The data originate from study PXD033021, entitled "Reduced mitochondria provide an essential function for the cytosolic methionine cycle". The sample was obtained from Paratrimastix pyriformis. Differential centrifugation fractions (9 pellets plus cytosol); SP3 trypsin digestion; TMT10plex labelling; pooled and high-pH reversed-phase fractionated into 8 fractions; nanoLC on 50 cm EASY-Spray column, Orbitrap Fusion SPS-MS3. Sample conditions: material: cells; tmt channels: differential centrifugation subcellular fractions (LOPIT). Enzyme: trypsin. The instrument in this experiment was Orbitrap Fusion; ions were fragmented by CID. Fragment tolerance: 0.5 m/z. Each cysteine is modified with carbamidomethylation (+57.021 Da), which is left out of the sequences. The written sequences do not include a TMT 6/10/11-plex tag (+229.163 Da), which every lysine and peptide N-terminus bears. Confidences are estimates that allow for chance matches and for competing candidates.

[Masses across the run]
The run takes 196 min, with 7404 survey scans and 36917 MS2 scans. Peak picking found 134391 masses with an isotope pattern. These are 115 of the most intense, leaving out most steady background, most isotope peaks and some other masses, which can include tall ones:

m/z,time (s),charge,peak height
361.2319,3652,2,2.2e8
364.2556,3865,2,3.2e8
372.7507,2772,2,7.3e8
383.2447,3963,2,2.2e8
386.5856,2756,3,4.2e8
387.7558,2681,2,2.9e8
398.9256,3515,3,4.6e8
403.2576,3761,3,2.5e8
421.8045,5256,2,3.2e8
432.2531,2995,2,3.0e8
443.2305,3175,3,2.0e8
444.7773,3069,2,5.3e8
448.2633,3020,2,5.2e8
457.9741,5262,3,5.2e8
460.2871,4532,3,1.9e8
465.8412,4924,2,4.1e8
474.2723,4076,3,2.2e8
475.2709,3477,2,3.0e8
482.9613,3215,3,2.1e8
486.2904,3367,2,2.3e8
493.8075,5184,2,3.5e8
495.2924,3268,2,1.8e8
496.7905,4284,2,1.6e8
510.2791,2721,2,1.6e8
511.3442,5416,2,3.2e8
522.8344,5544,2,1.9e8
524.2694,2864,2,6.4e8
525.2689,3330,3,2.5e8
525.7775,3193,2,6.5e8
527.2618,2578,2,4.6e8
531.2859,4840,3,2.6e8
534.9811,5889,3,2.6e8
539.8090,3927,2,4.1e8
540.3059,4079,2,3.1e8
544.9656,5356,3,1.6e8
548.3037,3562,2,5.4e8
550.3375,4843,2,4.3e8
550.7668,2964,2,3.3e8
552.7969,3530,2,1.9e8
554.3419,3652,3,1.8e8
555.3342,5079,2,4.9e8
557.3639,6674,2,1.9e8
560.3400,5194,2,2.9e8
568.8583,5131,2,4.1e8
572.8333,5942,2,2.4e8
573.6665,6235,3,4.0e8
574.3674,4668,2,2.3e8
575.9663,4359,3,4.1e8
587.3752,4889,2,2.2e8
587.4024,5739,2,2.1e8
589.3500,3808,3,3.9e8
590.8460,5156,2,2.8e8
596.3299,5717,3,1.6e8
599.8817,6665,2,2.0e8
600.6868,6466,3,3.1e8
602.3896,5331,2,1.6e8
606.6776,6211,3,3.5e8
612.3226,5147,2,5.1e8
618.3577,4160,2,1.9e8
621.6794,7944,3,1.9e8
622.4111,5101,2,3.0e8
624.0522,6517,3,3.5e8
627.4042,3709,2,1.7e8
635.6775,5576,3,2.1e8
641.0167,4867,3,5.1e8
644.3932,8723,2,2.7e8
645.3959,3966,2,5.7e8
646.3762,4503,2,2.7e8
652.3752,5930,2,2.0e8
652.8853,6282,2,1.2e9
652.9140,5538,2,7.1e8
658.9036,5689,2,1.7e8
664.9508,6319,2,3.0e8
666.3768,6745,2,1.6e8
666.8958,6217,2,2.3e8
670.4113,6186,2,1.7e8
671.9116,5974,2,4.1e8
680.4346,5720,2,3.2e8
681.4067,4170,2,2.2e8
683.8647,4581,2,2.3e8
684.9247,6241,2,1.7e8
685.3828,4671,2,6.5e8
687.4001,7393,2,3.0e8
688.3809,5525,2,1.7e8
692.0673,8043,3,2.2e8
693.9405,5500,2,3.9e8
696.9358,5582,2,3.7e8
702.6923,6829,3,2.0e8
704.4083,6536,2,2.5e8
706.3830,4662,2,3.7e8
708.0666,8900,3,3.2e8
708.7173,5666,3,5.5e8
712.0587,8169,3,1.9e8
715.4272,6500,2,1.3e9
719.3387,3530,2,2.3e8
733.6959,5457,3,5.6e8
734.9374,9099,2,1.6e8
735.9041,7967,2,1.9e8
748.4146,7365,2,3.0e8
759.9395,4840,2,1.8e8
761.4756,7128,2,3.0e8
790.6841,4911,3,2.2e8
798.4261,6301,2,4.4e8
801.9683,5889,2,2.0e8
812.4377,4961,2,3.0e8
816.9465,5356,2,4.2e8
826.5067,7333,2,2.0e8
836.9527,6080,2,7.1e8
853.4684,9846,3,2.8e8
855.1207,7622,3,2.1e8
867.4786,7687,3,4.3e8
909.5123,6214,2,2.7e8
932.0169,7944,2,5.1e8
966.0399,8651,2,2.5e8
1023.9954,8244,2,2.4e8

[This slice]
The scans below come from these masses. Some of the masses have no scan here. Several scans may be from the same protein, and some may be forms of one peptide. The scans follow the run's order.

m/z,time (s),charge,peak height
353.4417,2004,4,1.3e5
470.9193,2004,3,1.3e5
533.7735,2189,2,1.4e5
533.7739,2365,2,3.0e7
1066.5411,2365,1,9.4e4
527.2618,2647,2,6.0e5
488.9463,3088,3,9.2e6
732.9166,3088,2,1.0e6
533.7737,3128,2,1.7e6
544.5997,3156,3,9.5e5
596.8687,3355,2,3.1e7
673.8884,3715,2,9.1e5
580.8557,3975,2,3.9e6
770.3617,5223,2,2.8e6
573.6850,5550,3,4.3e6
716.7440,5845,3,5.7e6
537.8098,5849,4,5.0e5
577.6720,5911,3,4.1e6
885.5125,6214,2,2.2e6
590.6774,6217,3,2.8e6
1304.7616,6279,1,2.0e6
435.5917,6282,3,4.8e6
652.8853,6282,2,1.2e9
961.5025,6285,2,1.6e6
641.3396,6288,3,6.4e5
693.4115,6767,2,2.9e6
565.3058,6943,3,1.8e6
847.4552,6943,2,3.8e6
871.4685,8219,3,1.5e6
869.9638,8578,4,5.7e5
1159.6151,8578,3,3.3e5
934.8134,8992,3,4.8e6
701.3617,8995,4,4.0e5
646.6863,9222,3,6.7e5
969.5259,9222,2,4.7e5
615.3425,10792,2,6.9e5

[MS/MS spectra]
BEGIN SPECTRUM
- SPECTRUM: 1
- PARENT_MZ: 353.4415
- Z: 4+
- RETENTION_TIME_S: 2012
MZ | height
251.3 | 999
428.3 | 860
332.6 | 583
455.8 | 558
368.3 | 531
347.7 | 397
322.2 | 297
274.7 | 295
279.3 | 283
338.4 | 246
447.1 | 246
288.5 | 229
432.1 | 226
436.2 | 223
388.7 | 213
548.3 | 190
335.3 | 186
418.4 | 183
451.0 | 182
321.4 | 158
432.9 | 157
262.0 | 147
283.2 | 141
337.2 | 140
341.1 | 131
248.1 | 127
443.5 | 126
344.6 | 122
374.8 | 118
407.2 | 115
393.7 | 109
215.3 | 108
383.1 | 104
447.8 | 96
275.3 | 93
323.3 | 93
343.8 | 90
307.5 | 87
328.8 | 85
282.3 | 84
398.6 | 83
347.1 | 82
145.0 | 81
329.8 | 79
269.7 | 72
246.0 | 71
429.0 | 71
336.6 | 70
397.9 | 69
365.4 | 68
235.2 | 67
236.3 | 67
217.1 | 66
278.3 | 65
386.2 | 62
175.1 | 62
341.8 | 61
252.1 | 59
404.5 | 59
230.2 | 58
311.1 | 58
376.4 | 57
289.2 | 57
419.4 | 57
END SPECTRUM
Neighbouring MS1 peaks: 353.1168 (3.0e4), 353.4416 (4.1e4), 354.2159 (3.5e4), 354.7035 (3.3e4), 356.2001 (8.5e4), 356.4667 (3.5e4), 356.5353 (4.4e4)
Peptide call: RDPHQPEFR - confident
Source protein: Glutamate dehydrogenase (PAPYR_6291, A0ABQ8UHX7)
Matched peaks: y1 at 175.1, b2++ at 251.3, y4++ at 274.7, y2 at 322.2, b4++ at 368.3, b1 at 386.2, b5++ at 432.1, y3 at 451.0, y7++ at 455.8, y4 at 548.3

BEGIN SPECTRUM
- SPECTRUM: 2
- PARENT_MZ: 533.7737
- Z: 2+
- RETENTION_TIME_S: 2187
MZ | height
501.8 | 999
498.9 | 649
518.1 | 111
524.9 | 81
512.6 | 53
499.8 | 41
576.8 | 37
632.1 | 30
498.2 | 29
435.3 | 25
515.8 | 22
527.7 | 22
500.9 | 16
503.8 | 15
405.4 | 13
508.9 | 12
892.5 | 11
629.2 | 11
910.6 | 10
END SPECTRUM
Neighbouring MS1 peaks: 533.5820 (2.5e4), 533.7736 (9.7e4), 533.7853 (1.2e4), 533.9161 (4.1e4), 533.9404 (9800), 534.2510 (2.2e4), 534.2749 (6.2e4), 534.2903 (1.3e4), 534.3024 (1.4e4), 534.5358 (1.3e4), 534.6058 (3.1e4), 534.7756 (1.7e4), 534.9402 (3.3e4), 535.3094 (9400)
Peptide call: SEGEIM[Oxidation]R - likely or SDAEIM[Oxidation]R - unlikely
The evidence is split between these peptides.
Source protein: a variant or close relative of Glutamate dehydrogenase (PAPYR_6291, A0ABQ8UHX7), if the peptide is right
Matched peaks, taking the likeliest candidate: y3 at 435.3, parent-H2O++ at 524.9, b4 at 632.1, b6 at 892.5

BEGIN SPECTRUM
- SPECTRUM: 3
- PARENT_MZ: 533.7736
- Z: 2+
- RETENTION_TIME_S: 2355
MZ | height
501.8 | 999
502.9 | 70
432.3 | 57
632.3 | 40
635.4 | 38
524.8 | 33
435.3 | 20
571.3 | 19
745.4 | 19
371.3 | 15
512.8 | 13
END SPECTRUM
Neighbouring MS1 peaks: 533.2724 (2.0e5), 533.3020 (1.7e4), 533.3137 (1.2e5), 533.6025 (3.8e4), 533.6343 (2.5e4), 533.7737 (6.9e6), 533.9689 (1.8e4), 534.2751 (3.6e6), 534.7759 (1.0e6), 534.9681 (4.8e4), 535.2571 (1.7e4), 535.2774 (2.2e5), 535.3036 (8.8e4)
Peptide call: SDAEIM[Oxidation]R - confident
Source protein: Glutamate dehydrogenase (PAPYR_6291, A0ABQ8UHX7)
Matched peaks: b2 at 432.3, y3 at 435.3, parent-H2O++ at 524.8, b4 at 632.3, y5 at 635.4, b5 at 745.4

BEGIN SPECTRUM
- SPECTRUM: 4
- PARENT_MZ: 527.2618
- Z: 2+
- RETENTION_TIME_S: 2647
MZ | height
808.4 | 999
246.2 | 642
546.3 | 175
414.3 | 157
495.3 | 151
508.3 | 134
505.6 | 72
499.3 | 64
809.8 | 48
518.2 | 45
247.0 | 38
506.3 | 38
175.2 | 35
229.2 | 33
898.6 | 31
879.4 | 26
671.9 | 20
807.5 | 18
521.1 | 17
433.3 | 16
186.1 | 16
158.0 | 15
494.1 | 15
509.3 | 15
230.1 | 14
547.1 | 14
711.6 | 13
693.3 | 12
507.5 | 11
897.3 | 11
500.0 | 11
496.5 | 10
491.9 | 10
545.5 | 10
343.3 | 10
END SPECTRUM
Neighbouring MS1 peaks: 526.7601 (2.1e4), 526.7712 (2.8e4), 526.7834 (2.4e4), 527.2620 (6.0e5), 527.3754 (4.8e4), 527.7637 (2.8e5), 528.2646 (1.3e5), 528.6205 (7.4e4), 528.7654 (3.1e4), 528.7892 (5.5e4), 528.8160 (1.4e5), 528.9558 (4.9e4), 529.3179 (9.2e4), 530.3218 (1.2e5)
Peptide call: GGSDFDAR - confident
Source protein: Glutamate dehydrogenase (PAPYR_6291, A0ABQ8UHX7)
Matched peaks: y1 at 175.2, y2-NH3 at 229.2, y2 at 246.2, b3-NH3 at 414.3, y4 at 508.3, y4 isotope at 509.3, b4 at 546.3, b4 isotope at 547.1, b6 at 808.4, b7 at 879.4

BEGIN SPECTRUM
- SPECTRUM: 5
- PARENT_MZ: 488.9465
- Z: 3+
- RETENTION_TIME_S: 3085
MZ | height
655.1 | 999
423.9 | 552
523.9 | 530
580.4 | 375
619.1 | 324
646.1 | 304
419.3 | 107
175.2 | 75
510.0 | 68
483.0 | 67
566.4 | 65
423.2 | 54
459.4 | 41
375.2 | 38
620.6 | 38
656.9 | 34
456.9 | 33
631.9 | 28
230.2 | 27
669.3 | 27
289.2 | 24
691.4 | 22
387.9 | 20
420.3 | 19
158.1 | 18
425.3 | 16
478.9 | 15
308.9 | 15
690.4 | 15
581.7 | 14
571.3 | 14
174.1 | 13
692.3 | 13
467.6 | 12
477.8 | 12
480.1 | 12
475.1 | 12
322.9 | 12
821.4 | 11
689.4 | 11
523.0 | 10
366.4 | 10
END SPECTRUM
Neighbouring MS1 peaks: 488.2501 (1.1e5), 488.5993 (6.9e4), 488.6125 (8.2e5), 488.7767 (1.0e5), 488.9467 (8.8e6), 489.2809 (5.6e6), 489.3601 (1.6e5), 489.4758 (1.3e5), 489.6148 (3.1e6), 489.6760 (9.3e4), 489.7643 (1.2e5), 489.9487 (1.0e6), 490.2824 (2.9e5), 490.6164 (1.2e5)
Peptide call: GKSDAEIMR - confident
Source protein: Glutamate dehydrogenase (PAPYR_6291, A0ABQ8UHX7)
Matched peaks: y1 at 175.2, y2-NH3 at 289.2, y3 at 419.3, y3 isotope at 420.3, b4++ at 423.9, b5++ at 459.4, parent-H2O+++ at 483.0, b6++ at 523.9, b7++ at 580.4, y5 at 619.1, b8++ at 646.1

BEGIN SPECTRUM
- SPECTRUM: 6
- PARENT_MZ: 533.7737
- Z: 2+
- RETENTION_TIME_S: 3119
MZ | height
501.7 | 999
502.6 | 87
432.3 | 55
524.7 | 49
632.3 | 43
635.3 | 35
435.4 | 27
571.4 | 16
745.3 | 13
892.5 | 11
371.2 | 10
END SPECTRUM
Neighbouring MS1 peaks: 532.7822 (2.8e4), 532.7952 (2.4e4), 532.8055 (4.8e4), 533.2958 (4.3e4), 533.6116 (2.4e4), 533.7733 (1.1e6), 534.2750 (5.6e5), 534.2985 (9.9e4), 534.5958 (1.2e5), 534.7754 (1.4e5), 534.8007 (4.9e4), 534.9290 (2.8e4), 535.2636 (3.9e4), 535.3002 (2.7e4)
Same precursor as scan 3, but 13 min later. The peaks in common include scan 3's b2, b4, y3 and y5.
Peptide call: SDAEIM[Oxidation]R - probable
Source protein: Glutamate dehydrogenase (PAPYR_6291, A0ABQ8UHX7)
Matched peaks: b2 at 432.3, y3 at 435.4, parent-H2O++ at 524.7, b4 at 632.3, y5 at 635.3, b6 at 892.5

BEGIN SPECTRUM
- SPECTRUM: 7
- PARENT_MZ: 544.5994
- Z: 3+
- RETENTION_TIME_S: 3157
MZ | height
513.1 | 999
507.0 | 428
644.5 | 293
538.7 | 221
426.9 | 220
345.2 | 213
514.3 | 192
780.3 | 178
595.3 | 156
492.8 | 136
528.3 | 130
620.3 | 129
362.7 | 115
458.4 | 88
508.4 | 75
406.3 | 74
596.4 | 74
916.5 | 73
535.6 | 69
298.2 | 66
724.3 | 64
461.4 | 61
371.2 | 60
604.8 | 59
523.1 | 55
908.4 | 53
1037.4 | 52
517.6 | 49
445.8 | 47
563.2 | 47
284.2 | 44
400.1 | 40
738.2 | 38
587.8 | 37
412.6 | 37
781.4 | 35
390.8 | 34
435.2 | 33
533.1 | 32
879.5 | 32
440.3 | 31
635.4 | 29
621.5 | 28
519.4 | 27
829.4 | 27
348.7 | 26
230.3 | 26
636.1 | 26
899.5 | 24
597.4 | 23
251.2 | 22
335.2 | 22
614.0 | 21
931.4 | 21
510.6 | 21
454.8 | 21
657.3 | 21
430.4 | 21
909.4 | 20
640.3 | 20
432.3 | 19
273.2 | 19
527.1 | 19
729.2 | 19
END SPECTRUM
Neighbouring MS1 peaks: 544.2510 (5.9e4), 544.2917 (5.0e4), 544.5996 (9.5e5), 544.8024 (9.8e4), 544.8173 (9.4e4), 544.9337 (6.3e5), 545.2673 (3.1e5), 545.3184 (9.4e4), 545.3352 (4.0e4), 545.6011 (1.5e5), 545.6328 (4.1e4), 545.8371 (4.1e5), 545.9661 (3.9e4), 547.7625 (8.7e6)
Peptide call: DIHEQCLTACR - confident
Source protein: a variant or close relative of Glutamate dehydrogenase (PAPYR_6291, A0ABQ8UHX7)
Matched peaks: y2 at 335.2, b1 at 345.2, b4++ at 362.7, y6++ at 390.8, y3 at 406.3, b5++ at 426.9, a2 at 430.4, b2-H2O at 440.3, y7++ at 454.8, b2 at 458.4, b6++ at 507.0, y8++ at 519.4, parent-H2O+++ at 538.7, b7++ at 563.2, y9++ at 587.8, b3 at 595.3, b3 isotope at 596.4, b8++ at 614.0, y5 at 620.3, y5 isotope at 621.5, y10++ at 644.5, b4 at 724.3, y6 at 780.3, y6 isotope at 781.4, y7 at 908.4, y7 isotope at 909.4, y8 at 1037.4

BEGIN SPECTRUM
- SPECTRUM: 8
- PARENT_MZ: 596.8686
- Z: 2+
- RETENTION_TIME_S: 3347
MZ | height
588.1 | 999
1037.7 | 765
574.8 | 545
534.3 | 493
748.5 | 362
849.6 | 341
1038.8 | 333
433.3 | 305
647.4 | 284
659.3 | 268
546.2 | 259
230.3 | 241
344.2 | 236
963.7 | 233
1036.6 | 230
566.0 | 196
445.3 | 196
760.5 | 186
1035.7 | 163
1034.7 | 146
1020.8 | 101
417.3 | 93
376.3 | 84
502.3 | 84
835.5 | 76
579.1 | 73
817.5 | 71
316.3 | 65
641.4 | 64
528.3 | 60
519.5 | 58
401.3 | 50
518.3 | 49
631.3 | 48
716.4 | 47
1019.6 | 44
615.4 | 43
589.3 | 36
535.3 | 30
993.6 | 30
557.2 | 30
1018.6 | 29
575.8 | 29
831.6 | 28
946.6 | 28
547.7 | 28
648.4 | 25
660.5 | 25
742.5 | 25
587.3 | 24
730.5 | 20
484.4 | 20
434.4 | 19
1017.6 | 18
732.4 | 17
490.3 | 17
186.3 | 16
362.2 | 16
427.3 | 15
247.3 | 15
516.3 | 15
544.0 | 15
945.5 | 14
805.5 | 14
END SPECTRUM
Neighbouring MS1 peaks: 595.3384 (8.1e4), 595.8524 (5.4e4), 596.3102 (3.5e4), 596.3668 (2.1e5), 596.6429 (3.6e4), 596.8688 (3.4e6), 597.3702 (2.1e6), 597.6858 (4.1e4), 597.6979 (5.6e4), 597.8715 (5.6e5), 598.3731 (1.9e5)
Peptide call: NTTLTGK - confident
Source protein: a variant or close relative of Glutamate dehydrogenase (PAPYR_6291, A0ABQ8UHX7)
Matched peaks: a1 at 316.3, b1 at 344.2, y1 at 376.3, a2 at 417.3, y2 at 433.3, y2 isotope at 434.4, b2 at 445.3, a3 at 518.3, b3-H2O at 528.3, y3 at 534.3, y3 isotope at 535.3, b3 at 546.2, parent-H2O++ at 588.1, a4 at 631.3, b4-H2O at 641.4, y4 at 647.4, y4 isotope at 648.4, b4 at 659.3, b4 isotope at 660.5, y5-H2O at 730.5, b5-H2O at 742.5, y5 at 748.5, b5 at 760.5, b6 at 817.5, y6-H2O at 831.6, y6 at 849.6

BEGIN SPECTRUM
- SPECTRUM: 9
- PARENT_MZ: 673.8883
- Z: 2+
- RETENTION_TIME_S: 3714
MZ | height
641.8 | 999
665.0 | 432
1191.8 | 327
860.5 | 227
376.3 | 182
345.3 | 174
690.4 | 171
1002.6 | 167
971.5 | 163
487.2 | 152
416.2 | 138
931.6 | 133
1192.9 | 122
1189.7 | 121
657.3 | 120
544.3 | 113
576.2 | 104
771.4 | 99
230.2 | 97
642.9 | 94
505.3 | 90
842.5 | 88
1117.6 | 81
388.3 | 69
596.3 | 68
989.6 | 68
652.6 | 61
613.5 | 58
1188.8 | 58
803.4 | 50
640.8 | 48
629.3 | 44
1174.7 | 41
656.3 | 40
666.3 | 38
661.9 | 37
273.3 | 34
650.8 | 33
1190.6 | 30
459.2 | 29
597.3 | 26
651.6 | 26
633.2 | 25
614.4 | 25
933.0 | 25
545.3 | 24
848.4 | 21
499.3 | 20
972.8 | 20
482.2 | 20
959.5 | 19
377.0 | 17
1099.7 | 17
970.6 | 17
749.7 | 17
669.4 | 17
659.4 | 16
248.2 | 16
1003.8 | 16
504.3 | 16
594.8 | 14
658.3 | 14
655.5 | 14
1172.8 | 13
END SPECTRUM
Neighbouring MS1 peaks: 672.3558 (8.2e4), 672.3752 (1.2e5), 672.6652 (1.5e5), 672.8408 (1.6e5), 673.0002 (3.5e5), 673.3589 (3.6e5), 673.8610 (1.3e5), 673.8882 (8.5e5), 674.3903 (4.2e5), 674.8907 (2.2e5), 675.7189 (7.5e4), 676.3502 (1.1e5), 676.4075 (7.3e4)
Peptide call: DAAGLNAEK - confident
Source protein: a variant or close relative of Glutamate dehydrogenase (PAPYR_6291, A0ABQ8UHX7)
Matched peaks: b1 at 345.3, y1 at 376.3, a2 at 388.3, b2 at 416.2, a3 at 459.2, b3 at 487.2, y2 at 505.3, b4 at 544.3, b4 isotope at 545.3, y3 at 576.2, a5 at 629.3, b5 at 657.3, b5 isotope at 658.3, parent-H2O++ at 665.0, y4 at 690.4, b6 at 771.4, y5 at 803.4, b7 at 842.5, y6 at 860.5, y7 at 931.6, b8 at 971.5, y8 at 1002.6

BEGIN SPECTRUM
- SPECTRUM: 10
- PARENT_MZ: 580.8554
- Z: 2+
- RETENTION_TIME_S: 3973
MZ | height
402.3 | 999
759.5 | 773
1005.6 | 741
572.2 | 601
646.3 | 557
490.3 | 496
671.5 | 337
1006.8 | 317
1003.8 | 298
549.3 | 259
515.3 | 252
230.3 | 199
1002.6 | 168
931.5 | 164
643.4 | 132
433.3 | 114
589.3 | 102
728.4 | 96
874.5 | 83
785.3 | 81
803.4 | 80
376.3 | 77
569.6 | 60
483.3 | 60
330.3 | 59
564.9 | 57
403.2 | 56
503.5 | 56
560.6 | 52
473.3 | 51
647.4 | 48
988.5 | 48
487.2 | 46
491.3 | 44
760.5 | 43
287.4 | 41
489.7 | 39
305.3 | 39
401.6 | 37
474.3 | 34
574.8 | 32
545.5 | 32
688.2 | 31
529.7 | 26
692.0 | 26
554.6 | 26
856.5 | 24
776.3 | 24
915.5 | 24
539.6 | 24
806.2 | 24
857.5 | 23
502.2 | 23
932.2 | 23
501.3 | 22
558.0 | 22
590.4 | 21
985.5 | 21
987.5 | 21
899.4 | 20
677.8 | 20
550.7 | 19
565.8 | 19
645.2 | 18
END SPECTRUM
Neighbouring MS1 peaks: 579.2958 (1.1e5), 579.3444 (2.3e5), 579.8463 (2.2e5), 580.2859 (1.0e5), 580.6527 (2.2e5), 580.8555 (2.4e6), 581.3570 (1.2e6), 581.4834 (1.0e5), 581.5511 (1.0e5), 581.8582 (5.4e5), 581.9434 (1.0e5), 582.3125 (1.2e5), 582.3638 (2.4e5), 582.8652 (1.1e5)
Peptide call: GDIGVGGK - confident
Source protein: Glutamate dehydrogenase (PAPYR_6291, A0ABQ8UHX7)
Matched peaks: y1 at 376.3, b2 at 402.3, b2 isotope at 403.2, y2 at 433.3, y3-NH3 at 473.3, a3 at 487.2, y3 at 490.3, y3 isotope at 491.3, b3 at 515.3, parent-H2O++ at 572.2, y4 at 589.3, y4 isotope at 590.4, a5 at 643.4, y5 at 646.3, y5 isotope at 647.4, b5 at 671.5, b6 at 728.4, y6 at 759.5, y6 isotope at 760.5, b7 at 785.3, y7-H2O at 856.5, y7 at 874.5

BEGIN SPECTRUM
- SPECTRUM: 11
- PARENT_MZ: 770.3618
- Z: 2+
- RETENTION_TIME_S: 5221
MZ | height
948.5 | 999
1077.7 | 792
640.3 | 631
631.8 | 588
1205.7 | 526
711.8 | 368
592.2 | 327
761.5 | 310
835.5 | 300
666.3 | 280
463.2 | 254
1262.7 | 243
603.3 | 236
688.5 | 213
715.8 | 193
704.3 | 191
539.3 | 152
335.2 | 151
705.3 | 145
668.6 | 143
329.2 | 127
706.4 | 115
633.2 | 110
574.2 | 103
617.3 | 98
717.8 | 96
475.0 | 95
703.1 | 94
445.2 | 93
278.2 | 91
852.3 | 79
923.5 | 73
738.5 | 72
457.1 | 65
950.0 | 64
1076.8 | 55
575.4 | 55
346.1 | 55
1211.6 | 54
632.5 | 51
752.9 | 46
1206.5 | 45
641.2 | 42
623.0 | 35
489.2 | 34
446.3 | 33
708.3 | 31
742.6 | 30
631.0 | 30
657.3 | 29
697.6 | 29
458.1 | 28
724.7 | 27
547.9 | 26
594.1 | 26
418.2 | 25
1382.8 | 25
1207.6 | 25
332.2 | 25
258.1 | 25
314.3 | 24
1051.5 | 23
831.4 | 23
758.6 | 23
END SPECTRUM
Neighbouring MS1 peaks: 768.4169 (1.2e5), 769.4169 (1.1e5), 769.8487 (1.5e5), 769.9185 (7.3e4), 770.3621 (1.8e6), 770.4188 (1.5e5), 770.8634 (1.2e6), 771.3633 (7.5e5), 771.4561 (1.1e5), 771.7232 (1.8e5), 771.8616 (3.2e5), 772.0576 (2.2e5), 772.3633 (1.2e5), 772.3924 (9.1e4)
Peptide call: VCQAM[Oxidation]IEQGCV - confident
Source protein: a variant or close relative of Glutamate dehydrogenase (PAPYR_6291, A0ABQ8UHX7)
Matched peaks: y2 at 278.2, b1 at 329.2, y3 at 335.2, y4-H2O at 445.2, y4 at 463.2, b2 at 489.2, y5-H2O at 574.2, y5 at 592.2, b3 at 617.3, b4 at 688.5, parent-H2O++ at 761.5, b5 at 835.5, y7 at 852.3, y8 at 923.5, b6 at 948.5, y9 at 1051.5, b7 at 1077.7, b8 at 1205.7, b8 isotope at 1206.5, y10 at 1211.6, b9 at 1262.7

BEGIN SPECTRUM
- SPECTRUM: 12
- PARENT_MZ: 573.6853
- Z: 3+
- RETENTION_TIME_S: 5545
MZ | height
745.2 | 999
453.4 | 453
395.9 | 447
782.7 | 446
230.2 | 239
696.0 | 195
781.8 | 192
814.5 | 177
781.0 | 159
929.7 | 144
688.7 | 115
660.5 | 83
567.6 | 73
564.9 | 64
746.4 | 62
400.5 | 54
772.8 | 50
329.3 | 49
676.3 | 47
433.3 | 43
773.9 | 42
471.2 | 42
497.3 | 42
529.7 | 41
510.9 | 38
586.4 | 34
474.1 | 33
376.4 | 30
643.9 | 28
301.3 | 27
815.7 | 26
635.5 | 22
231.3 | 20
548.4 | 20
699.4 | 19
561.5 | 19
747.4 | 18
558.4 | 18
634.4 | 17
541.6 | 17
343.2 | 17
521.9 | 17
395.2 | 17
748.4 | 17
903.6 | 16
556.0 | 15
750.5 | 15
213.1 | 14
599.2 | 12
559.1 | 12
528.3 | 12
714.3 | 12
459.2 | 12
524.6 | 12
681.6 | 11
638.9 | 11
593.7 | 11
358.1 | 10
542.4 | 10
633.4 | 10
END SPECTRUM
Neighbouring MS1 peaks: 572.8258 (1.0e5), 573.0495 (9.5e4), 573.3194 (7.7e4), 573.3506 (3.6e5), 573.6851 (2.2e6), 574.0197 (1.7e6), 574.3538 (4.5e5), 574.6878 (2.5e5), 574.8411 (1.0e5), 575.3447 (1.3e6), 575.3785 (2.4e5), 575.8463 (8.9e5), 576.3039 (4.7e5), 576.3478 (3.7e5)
Peptide call: VAWLDDKGK - confident
Source protein: Glutamate dehydrogenase (PAPYR_6291, A0ABQ8UHX7)
Matched peaks: a1 at 301.3, b1 at 329.3, y1 at 376.4, y3++ at 395.9, y2 at 433.3, y4++ at 453.4, y5++ at 510.9, b3 at 586.4, b7++ at 643.9, y7++ at 660.5, y8++ at 696.0, b5 at 814.5, b5 isotope at 815.7, b6 at 929.7

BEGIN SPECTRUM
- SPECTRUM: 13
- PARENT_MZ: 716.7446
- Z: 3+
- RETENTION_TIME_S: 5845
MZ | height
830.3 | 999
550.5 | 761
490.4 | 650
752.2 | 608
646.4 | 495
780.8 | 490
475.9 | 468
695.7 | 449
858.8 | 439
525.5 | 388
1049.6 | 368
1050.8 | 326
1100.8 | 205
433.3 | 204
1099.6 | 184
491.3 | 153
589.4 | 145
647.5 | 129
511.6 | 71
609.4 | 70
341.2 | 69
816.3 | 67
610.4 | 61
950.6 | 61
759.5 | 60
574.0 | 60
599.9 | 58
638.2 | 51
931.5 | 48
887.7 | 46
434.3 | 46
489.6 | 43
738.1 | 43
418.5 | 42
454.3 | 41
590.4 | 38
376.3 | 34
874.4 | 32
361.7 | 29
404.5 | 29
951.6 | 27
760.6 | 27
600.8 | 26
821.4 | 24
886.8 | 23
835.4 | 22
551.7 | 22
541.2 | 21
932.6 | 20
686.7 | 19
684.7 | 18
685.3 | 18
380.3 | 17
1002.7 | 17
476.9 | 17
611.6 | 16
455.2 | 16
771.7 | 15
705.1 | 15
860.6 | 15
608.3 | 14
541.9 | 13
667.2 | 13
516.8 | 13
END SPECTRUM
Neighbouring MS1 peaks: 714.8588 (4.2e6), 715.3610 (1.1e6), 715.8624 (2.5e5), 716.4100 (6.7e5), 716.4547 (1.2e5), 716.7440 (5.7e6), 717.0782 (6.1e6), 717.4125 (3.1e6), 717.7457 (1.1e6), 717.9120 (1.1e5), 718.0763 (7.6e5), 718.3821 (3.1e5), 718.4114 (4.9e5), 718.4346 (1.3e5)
Against scan 10, the neutral mass is about 987.52 Da heavier. Recurring here: scan 10's y1, y2, y3, y4, y5 and y6.
Peptide call: HIGANIDVPAGDIGVGGK - confident
Source protein: Glutamate dehydrogenase (PAPYR_6291, A0ABQ8UHX7)
Matched peaks: b5++ at 361.7, y1 at 376.3, b6++ at 418.5, y2 at 433.3, y2 isotope at 434.3, b7++ at 475.9, y3 at 490.4, y3 isotope at 491.3, b8++ at 525.5, y10++ at 550.5, b9++ at 574.0, y4 at 589.4, y11++ at 599.9, b10++ at 609.4, y5 at 646.4, y5 isotope at 647.5, b12++ at 695.7, b13++ at 752.2, y6 at 759.5, y6 isotope at 760.6, b14++ at 780.8, b15++ at 830.3, b16++ at 858.8, y8 at 931.5, b7 at 950.6, b7 isotope at 951.6, b8 at 1049.6, y10 at 1099.6

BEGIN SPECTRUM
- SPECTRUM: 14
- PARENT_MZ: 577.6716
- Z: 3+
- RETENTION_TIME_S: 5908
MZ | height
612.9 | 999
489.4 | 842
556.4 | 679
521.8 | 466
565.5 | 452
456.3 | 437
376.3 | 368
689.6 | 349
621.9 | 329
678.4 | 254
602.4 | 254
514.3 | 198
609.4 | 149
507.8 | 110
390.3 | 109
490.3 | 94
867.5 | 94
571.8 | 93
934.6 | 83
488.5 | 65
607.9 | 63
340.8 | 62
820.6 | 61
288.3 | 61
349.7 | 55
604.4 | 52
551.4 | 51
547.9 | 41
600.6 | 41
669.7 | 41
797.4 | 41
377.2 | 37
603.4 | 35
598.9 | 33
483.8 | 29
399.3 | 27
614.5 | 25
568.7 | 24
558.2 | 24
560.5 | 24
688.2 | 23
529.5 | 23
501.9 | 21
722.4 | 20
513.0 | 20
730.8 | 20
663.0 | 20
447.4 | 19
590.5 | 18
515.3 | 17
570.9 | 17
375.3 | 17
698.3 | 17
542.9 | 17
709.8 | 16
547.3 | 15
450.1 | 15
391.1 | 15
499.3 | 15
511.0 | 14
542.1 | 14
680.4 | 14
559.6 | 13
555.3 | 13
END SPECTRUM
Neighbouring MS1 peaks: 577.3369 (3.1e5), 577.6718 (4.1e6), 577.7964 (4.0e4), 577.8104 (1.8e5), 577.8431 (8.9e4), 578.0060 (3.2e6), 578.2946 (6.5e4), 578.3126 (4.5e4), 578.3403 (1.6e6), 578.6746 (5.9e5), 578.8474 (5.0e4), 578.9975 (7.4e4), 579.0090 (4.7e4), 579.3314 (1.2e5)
Peptide call: FHPSVNMSIIK - confident
Source protein: Glutamate dehydrogenase (PAPYR_6291, A0ABQ8UHX7)
Matched peaks: b4++ at 349.7, y1 at 376.3, b5-H2O++ at 390.3, b5++ at 399.3, b6++ at 456.3, y2 at 489.4, y2 isotope at 490.3, b2 at 514.3, b2 isotope at 515.3, b7++ at 521.8, b8-H2O++ at 556.4, b8++ at 565.5, parent-H2O+++ at 571.8, y3 at 602.4, y3 isotope at 603.4, y9++ at 609.4, b9-H2O++ at 612.9, b9++ at 621.9, y4 at 689.6, b5 at 797.4, y5 at 820.6, y6 at 934.6

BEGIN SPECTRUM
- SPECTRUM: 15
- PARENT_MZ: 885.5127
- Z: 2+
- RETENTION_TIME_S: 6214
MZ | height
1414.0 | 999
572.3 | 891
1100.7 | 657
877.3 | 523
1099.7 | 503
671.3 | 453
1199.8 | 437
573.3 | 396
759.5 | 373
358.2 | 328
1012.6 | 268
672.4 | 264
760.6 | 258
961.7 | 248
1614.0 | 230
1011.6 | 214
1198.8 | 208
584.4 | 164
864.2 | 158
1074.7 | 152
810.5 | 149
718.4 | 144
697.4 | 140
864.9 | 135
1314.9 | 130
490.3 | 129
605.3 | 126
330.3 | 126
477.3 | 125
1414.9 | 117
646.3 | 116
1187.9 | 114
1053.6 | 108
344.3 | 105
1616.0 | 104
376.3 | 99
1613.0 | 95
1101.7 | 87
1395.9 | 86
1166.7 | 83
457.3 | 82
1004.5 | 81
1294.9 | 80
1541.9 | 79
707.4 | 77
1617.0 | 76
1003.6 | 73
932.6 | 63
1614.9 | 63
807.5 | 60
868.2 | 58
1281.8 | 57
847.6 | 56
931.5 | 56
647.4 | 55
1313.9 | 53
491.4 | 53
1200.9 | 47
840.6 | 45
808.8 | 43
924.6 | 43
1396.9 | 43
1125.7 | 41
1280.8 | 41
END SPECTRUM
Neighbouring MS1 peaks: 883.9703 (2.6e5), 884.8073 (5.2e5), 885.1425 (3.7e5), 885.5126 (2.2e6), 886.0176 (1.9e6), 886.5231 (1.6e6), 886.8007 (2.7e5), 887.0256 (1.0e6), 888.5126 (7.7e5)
Relative to scan 13, this peptide measures about 378.20 Da lighter. The peaks in common include scan 13's y1, y3, y5, y6, y8 and y10. Shifted by that mass: scan 13's b7 to 572.3 (b3 here), b8 to 671.3 (b4 here).
Peptide call: NIDVPAGDIGVGGK - confident
Source protein: Glutamate dehydrogenase (PAPYR_6291, A0ABQ8UHX7)
Matched peaks: b1 at 344.3, y1-H2O at 358.2, y1 at 376.3, b2 at 457.3, y3 at 490.3, y3 isotope at 491.4, b3 at 572.3, b3 isotope at 573.3, y5 at 646.3, y5 isotope at 647.4, b4 at 671.3, y6 at 759.5, y8 at 931.5, b8 at 1011.6, y10 at 1099.7, y11 at 1198.8, b11 at 1280.8, y12 at 1313.9

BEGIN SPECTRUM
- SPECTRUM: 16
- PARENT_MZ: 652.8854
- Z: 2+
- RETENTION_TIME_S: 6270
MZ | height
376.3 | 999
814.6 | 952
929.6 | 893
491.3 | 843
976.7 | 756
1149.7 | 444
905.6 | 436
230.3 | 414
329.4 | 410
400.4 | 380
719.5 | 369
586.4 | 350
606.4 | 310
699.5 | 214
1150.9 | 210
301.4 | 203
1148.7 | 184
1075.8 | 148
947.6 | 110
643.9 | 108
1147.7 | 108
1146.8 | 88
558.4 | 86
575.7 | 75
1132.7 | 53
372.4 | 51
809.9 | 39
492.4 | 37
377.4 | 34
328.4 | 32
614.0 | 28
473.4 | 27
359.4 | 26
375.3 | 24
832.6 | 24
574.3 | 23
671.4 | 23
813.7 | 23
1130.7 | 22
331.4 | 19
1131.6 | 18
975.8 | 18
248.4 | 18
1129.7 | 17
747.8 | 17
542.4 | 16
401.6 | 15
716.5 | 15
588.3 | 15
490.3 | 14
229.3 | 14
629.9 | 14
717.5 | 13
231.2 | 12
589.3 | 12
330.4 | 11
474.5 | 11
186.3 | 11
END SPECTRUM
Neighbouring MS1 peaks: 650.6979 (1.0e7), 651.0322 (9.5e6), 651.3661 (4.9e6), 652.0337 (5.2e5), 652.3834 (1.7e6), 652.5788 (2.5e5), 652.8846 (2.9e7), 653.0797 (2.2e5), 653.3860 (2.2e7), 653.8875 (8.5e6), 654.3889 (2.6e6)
Relative to scan 12, this peptide measures about 414.28 Da lighter. Shared peaks include that scan's b1, b3, b5, b6 and y1.
Peptide call: VAWLDDK - confident
Source protein: Glutamate dehydrogenase (PAPYR_6291, A0ABQ8UHX7)
Matched peaks: a1 at 301.4, b1 at 329.4, y1-NH3 at 359.4, a2 at 372.4, y1 at 376.3, y1 isotope at 377.4, b2 at 400.4, b2 isotope at 401.6, y2-H2O at 473.4, y2-H2O isotope at 474.5, y2 at 491.3, y2 isotope at 492.4, a3 at 558.4, b3 at 586.4, y3 at 606.4, parent-H2O++ at 643.9, b4 at 699.5, y4 at 719.5, b5 at 814.6, y5 at 905.6, b6 at 929.6, y6 at 976.7

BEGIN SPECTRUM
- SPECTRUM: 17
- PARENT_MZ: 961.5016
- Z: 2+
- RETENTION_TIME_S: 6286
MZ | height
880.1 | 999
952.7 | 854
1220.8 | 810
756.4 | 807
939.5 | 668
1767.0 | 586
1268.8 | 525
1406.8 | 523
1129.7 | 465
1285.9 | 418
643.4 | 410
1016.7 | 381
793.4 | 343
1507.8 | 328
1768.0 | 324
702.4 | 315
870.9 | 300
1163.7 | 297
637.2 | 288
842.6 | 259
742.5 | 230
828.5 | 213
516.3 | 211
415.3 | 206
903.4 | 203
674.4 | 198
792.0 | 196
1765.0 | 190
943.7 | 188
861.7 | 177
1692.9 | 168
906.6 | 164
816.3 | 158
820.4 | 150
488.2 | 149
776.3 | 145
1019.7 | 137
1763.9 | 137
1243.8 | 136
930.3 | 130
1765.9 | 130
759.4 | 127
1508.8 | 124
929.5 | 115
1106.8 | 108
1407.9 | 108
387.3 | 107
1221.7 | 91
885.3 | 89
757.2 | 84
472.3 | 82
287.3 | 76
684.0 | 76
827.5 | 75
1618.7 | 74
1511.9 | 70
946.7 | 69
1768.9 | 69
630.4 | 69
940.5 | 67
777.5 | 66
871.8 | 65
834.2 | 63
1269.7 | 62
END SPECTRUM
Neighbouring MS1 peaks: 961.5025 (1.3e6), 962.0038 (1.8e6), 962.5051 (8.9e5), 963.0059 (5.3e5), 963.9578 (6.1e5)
Peptide call: GQTWGGSLIRPEATGY - confident
Source protein: Glutamate dehydrogenase (PAPYR_6291, A0ABQ8UHX7)
Matched peaks: b1 at 287.3, a2 at 387.3, b2 at 415.3, a3 at 488.2, b3 at 516.3, y6 at 637.2, b10++ at 643.4, a4 at 674.4, b4 at 702.4, b5-NH3 at 742.5, b12++ at 756.4, b5 at 759.4, y7-NH3 at 776.3, y7-NH3 isotope at 777.5, b13++ at 792.0, y7 at 793.4, b6 at 816.3, b14++ at 842.6, b15++ at 870.9, b7-H2O at 885.3, b7 at 903.4, y8 at 906.6, parent-H2O++ at 952.7, b8 at 1016.7, y9 at 1019.7, y10 at 1106.8, b9 at 1129.7, y11 at 1163.7, y12 at 1220.8, y12 isotope at 1221.7, b10-NH3 at 1268.8, b10-NH3 isotope at 1269.7, b10 at 1285.9, y13 at 1406.8, y13 isotope at 1407.9, y14 at 1507.8, y14 isotope at 1508.8, b12 at 1511.9, y15-NH3 at 1618.7

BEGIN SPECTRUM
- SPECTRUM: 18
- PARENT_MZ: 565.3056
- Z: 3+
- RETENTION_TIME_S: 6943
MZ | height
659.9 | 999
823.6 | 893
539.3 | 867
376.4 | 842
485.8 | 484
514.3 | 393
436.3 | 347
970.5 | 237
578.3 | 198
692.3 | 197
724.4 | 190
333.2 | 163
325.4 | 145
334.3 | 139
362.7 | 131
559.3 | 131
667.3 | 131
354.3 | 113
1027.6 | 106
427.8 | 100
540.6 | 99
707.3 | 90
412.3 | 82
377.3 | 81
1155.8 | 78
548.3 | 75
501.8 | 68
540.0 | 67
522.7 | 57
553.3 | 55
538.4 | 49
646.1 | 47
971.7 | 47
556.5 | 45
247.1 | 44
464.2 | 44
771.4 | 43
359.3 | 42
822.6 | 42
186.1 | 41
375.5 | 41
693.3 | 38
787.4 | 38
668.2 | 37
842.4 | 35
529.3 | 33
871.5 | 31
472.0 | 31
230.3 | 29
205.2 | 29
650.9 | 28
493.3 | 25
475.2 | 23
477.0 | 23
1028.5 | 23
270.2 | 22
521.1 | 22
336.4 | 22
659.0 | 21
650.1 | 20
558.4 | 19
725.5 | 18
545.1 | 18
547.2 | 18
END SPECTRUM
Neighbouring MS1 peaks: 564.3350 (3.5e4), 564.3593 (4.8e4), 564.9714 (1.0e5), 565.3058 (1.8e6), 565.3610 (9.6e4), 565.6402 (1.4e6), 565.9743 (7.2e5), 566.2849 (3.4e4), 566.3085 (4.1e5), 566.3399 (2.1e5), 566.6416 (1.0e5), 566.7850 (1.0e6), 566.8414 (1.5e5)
Peptide call: EIGYMFGQYK - confident
Source protein: Glutamate dehydrogenase (PAPYR_6291, A0ABQ8UHX7)
Matched peaks: y2++ at 270.2, y4++ at 362.7, y1 at 376.4, y1 isotope at 377.3, b5++ at 412.3, y5++ at 436.3, b6++ at 485.8, y6++ at 501.8, b7++ at 514.3, b3 at 529.3, y2 at 539.3, parent-H2O+++ at 559.3, b8++ at 578.3, b9-H2O++ at 650.9, b9++ at 659.9, y3 at 667.3, y3 isotope at 668.2, b4 at 692.3, b4 isotope at 693.3, y4-NH3 at 707.3, y4 at 724.4, y4 isotope at 725.5, b5 at 823.6, y5 at 871.5, b6 at 970.5, b7 at 1027.6, b7 isotope at 1028.5, b8 at 1155.8

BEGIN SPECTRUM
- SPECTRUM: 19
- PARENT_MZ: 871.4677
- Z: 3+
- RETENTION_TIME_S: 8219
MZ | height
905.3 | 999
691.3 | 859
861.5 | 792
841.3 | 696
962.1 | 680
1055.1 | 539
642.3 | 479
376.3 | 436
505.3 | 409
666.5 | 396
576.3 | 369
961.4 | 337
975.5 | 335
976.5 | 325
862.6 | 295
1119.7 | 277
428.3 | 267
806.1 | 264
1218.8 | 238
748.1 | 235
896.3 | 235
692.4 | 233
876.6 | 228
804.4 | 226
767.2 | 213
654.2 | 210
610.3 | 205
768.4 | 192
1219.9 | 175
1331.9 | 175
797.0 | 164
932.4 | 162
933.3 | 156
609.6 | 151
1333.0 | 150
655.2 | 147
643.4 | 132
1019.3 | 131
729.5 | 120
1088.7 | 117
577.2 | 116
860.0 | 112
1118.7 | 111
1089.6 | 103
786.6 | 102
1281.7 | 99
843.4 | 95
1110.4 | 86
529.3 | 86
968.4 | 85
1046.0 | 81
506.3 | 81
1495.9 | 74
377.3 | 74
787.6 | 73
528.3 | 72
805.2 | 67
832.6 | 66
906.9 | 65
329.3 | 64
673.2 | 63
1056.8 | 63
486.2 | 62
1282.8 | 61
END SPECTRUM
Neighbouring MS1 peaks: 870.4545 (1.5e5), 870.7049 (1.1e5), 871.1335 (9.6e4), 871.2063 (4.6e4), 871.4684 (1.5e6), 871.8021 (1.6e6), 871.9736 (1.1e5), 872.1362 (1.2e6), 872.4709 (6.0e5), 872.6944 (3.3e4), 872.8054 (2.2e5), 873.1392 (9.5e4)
Compared with scan 9, this peptide measures about 1265.62 Da heavier. Recurring here: scan 9's y1, y2 and y3.
Peptide call: VVTISGPDGYIYDAAGLN[Deamidated]AEK - confident
Source protein: a variant or close relative of Glutamate dehydrogenase (PAPYR_6291, A0ABQ8UHX7)
Matched peaks: b1 at 329.3, y1 at 376.3, y1 isotope at 377.3, b2 at 428.3, y2 at 505.3, y2 isotope at 506.3, b9++ at 528.3, b3 at 529.3, y3 at 576.3, y3 isotope at 577.2, b10++ at 610.3, b4 at 642.3, b4 isotope at 643.4, b11++ at 666.5, y4-H2O at 673.2, y4 at 691.3, y4 isotope at 692.4, b5 at 729.5, b12++ at 748.1, y5 at 804.4, b14++ at 841.3, y6-H2O at 843.4, y6 at 861.5, y6 isotope at 862.6, b15++ at 876.6, b16++ at 905.3, y7 at 932.4, b17++ at 961.4, b18++ at 1019.3, y9 at 1118.7, b10 at 1218.8, b10 isotope at 1219.9, y10 at 1281.7, y10 isotope at 1282.8

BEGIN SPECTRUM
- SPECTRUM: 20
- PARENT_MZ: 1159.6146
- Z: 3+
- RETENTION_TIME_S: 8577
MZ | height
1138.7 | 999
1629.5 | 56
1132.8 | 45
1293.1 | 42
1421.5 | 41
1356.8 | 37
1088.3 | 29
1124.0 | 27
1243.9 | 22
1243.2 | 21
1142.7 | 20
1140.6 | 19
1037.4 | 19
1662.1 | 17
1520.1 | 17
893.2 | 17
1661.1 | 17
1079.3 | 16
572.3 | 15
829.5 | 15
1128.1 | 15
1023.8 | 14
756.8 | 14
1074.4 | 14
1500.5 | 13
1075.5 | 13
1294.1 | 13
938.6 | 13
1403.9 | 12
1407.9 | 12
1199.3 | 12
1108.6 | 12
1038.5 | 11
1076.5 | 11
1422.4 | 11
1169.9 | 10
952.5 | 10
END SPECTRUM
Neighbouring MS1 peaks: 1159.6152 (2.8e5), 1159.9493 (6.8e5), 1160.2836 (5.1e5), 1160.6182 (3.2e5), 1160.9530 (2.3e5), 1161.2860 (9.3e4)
Peptide call: GQTWGGSLIRPEATGYGLTYFVQEM[Oxidation]LK - probable
Source protein: Glutamate dehydrogenase (PAPYR_6291, A0ABQ8UHX7)
Matched peaks: b21++ at 1243.2, b22++ at 1293.1, b23++ at 1356.8, b24++ at 1421.5

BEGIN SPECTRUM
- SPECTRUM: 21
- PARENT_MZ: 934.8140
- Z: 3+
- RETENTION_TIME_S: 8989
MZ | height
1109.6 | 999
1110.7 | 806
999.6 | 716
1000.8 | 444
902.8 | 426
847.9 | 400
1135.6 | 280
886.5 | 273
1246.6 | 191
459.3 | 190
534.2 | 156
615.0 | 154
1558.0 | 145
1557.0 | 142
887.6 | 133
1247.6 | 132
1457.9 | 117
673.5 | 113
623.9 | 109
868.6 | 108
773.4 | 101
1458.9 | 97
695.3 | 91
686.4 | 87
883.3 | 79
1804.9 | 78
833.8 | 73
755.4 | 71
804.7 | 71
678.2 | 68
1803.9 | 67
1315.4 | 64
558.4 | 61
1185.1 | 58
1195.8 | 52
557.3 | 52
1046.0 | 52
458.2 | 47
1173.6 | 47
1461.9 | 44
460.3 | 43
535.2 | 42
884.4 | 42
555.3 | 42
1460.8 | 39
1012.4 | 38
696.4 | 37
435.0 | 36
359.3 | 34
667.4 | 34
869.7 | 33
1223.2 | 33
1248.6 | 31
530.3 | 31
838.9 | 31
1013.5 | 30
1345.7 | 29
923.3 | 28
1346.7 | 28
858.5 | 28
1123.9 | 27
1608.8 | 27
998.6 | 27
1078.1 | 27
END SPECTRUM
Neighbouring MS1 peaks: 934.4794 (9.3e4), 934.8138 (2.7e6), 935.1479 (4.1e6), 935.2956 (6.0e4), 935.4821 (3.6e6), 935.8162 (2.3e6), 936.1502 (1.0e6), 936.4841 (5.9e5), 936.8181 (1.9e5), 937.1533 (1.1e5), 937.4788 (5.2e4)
Peptide call: EVVESLIPVFDVHPEYADVMER - confident
Source protein: Glutamate dehydrogenase (PAPYR_6291, A0ABQ8UHX7)
Matched peaks: b1 at 359.3, b2 at 458.2, y4 at 534.2, y4 isotope at 535.2, y9++ at 555.3, b3 at 557.3, y10++ at 623.9, y11++ at 673.5, b4 at 686.4, b5-H2O at 755.4, b5 at 773.4, b13++ at 847.9, a6 at 858.5, b6-H2O at 868.6, b6-H2O isotope at 869.7, y7 at 883.3, y7 isotope at 884.4, b6 at 886.5, b6 isotope at 887.6, y15++ at 902.8, b7 at 999.6, y8 at 1012.4, y8 isotope at 1013.5, y9 at 1109.6, y9 isotope at 1110.7, b9 at 1195.8, y10 at 1246.6, y10 isotope at 1247.6, y11 at 1345.7, y11 isotope at 1346.7, b11 at 1457.9, b11 isotope at 1458.9, y12 at 1460.8, y12 isotope at 1461.9, b12 at 1557.0, b12 isotope at 1558.0, y15 at 1803.9, y15 isotope at 1804.9

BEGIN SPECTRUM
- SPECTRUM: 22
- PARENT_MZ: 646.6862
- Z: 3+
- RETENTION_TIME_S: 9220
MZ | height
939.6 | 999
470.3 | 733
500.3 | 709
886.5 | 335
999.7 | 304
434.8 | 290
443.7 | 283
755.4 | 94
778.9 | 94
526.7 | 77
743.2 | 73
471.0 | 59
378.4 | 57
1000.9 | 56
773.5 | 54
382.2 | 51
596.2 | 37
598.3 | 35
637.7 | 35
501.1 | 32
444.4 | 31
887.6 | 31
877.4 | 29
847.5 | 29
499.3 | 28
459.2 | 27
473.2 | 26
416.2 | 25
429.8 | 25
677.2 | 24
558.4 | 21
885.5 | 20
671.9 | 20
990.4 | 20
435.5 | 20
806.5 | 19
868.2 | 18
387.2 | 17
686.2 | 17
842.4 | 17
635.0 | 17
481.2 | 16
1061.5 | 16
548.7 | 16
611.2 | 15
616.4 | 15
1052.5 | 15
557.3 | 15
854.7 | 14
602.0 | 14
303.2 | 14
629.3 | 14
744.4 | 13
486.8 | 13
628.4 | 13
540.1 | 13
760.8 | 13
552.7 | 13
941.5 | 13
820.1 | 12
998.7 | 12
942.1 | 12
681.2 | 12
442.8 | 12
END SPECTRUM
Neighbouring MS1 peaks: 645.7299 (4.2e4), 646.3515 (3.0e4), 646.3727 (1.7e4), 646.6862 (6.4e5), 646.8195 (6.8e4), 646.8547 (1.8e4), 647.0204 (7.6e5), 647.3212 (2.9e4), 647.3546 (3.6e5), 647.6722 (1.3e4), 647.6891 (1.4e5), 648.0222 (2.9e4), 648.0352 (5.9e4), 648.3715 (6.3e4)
Against scan 21, the neutral mass is about 864.38 Da lighter. Recurring here: scan 21's b5, b6, b7 and b13++. Shifted by that mass, divided by the ion's charge: that scan's y10 to 382.2 (y3 here), y12 to 596.2 (y5 here), y15 to 939.6 (y8 here), y15++ to 470.3 (y8++ here).
Peptide call: EVVESLIPVFDVHPE - confident
Source protein: Glutamate dehydrogenase (PAPYR_6291, A0ABQ8UHX7)
Matched peaks: y3 at 382.2, b6-H2O++ at 434.8, b6++ at 443.7, y8++ at 470.3, b7++ at 500.3, y9++ at 526.7, y5 at 596.2, b9++ at 598.3, y6 at 743.2, y6 isotope at 744.4, b5-H2O at 755.4, b5 at 773.5, b12++ at 778.9, b13++ at 847.5, b6 at 886.5, b6 isotope at 887.6, y8 at 939.6, b7 at 999.7

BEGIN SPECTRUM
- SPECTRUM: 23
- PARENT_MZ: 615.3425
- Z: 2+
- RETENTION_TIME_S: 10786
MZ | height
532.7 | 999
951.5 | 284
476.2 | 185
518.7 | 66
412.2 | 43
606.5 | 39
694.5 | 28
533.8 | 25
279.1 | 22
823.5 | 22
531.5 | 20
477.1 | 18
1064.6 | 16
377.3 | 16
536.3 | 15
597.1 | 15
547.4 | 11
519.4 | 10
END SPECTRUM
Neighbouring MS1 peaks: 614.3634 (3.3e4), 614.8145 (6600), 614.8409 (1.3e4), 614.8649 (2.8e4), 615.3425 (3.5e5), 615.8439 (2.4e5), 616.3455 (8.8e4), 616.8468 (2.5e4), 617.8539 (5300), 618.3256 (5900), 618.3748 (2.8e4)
Peptide call: FLGFEQIF - confident
Source protein: Glutamate dehydrogenase (PAPYR_6291, A0ABQ8UHX7)
Matched peaks: y2 at 279.1, b1 at 377.3, y4 at 536.3, b3 at 547.4, parent-H2O++ at 606.5, b4 at 694.5, b5 at 823.5, b6 at 951.5, b7 at 1064.6

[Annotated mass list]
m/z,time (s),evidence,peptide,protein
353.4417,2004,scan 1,RDPHQPEFR,Glutamate dehydrogenase (A0ABQ8UHX7)
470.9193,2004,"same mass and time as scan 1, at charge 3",RDPHQPEFR,Glutamate dehydrogenase (A0ABQ8UHX7)
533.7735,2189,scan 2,SEGEIM[Oxidation]R (uncertain),"a variant or close relative of Glutamate dehydrogenase (A0ABQ8UHX7), if the peptide is right"
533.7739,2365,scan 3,SDAEIM[Oxidation]R,Glutamate dehydrogenase (A0ABQ8UHX7)
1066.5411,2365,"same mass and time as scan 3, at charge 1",SDAEIM[Oxidation]R,Glutamate dehydrogenase (A0ABQ8UHX7)
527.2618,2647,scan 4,GGSDFDAR,Glutamate dehydrogenase (A0ABQ8UHX7)
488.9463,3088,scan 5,GKSDAEIMR,Glutamate dehydrogenase (A0ABQ8UHX7)
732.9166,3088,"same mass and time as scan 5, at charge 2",GKSDAEIMR,Glutamate dehydrogenase (A0ABQ8UHX7)
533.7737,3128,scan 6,SDAEIM[Oxidation]R,Glutamate dehydrogenase (A0ABQ8UHX7)
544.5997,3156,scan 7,DIHEQCLTACR,a variant or close relative of Glutamate dehydrogenase (A0ABQ8UHX7)
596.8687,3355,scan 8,NTTLTGK,a variant or close relative of Glutamate dehydrogenase (A0ABQ8UHX7)
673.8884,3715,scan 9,DAAGLNAEK,a variant or close relative of Glutamate dehydrogenase (A0ABQ8UHX7)
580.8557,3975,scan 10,GDIGVGGK,Glutamate dehydrogenase (A0ABQ8UHX7)
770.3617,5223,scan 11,VCQAM[Oxidation]IEQGCV,a variant or close relative of Glutamate dehydrogenase (A0ABQ8UHX7)
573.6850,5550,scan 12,VAWLDDKGK,Glutamate dehydrogenase (A0ABQ8UHX7)
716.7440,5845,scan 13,HIGANIDVPAGDIGVGGK,Glutamate dehydrogenase (A0ABQ8UHX7)
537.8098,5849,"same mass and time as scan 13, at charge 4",HIGANIDVPAGDIGVGGK,Glutamate dehydrogenase (A0ABQ8UHX7)
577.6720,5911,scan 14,FHPSVNMSIIK,Glutamate dehydrogenase (A0ABQ8UHX7)
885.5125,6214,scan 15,NIDVPAGDIGVGGK,Glutamate dehydrogenase (A0ABQ8UHX7)
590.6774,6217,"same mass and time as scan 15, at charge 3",NIDVPAGDIGVGGK,Glutamate dehydrogenase (A0ABQ8UHX7)
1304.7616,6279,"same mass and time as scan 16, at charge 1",VAWLDDK,Glutamate dehydrogenase (A0ABQ8UHX7)
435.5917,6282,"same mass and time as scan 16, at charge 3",VAWLDDK,Glutamate dehydrogenase (A0ABQ8UHX7)
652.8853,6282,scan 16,VAWLDDK,Glutamate dehydrogenase (A0ABQ8UHX7)
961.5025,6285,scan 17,GQTWGGSLIRPEATGY,Glutamate dehydrogenase (A0ABQ8UHX7)
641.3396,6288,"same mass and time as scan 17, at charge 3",GQTWGGSLIRPEATGY,Glutamate dehydrogenase (A0ABQ8UHX7)
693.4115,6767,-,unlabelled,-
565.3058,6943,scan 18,EIGYMFGQYK,Glutamate dehydrogenase (A0ABQ8UHX7)
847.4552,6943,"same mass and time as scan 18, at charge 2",EIGYMFGQYK,Glutamate dehydrogenase (A0ABQ8UHX7)
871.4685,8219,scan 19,VVTISGPDGYIYDAAGLN[Deamidated]AEK,a variant or close relative of Glutamate dehydrogenase (A0ABQ8UHX7)
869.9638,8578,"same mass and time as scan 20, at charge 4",GQTWGGSLIRPEATGYGLTYFVQEM[Oxidation]LK,Glutamate dehydrogenase (A0ABQ8UHX7)
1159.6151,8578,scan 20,GQTWGGSLIRPEATGYGLTYFVQEM[Oxidation]LK,Glutamate dehydrogenase (A0ABQ8UHX7)
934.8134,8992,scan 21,EVVESLIPVFDVHPEYADVMER,Glutamate dehydrogenase (A0ABQ8UHX7)
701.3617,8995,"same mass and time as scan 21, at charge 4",EVVESLIPVFDVHPEYADVMER,Glutamate dehydrogenase (A0ABQ8UHX7)
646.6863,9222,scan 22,EVVESLIPVFDVHPE,Glutamate dehydrogenase (A0ABQ8UHX7)
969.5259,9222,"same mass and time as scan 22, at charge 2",EVVESLIPVFDVHPE,Glutamate dehydrogenase (A0ABQ8UHX7)
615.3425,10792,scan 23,FLGFEQIF,Glutamate dehydrogenase (A0ABQ8UHX7)

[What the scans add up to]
- Scans 1, 3, 4, 5, 6, 7, 8, 9, 10, 11, 12, 13, 14, 15, 16, 17, 18, 19, 20, 21, 22 and 23: 21 peptides of Glutamate dehydrogenase (PAPYR_6291, A0ABQ8UHX7) or of its close relatives. Scan 2 may belong here too.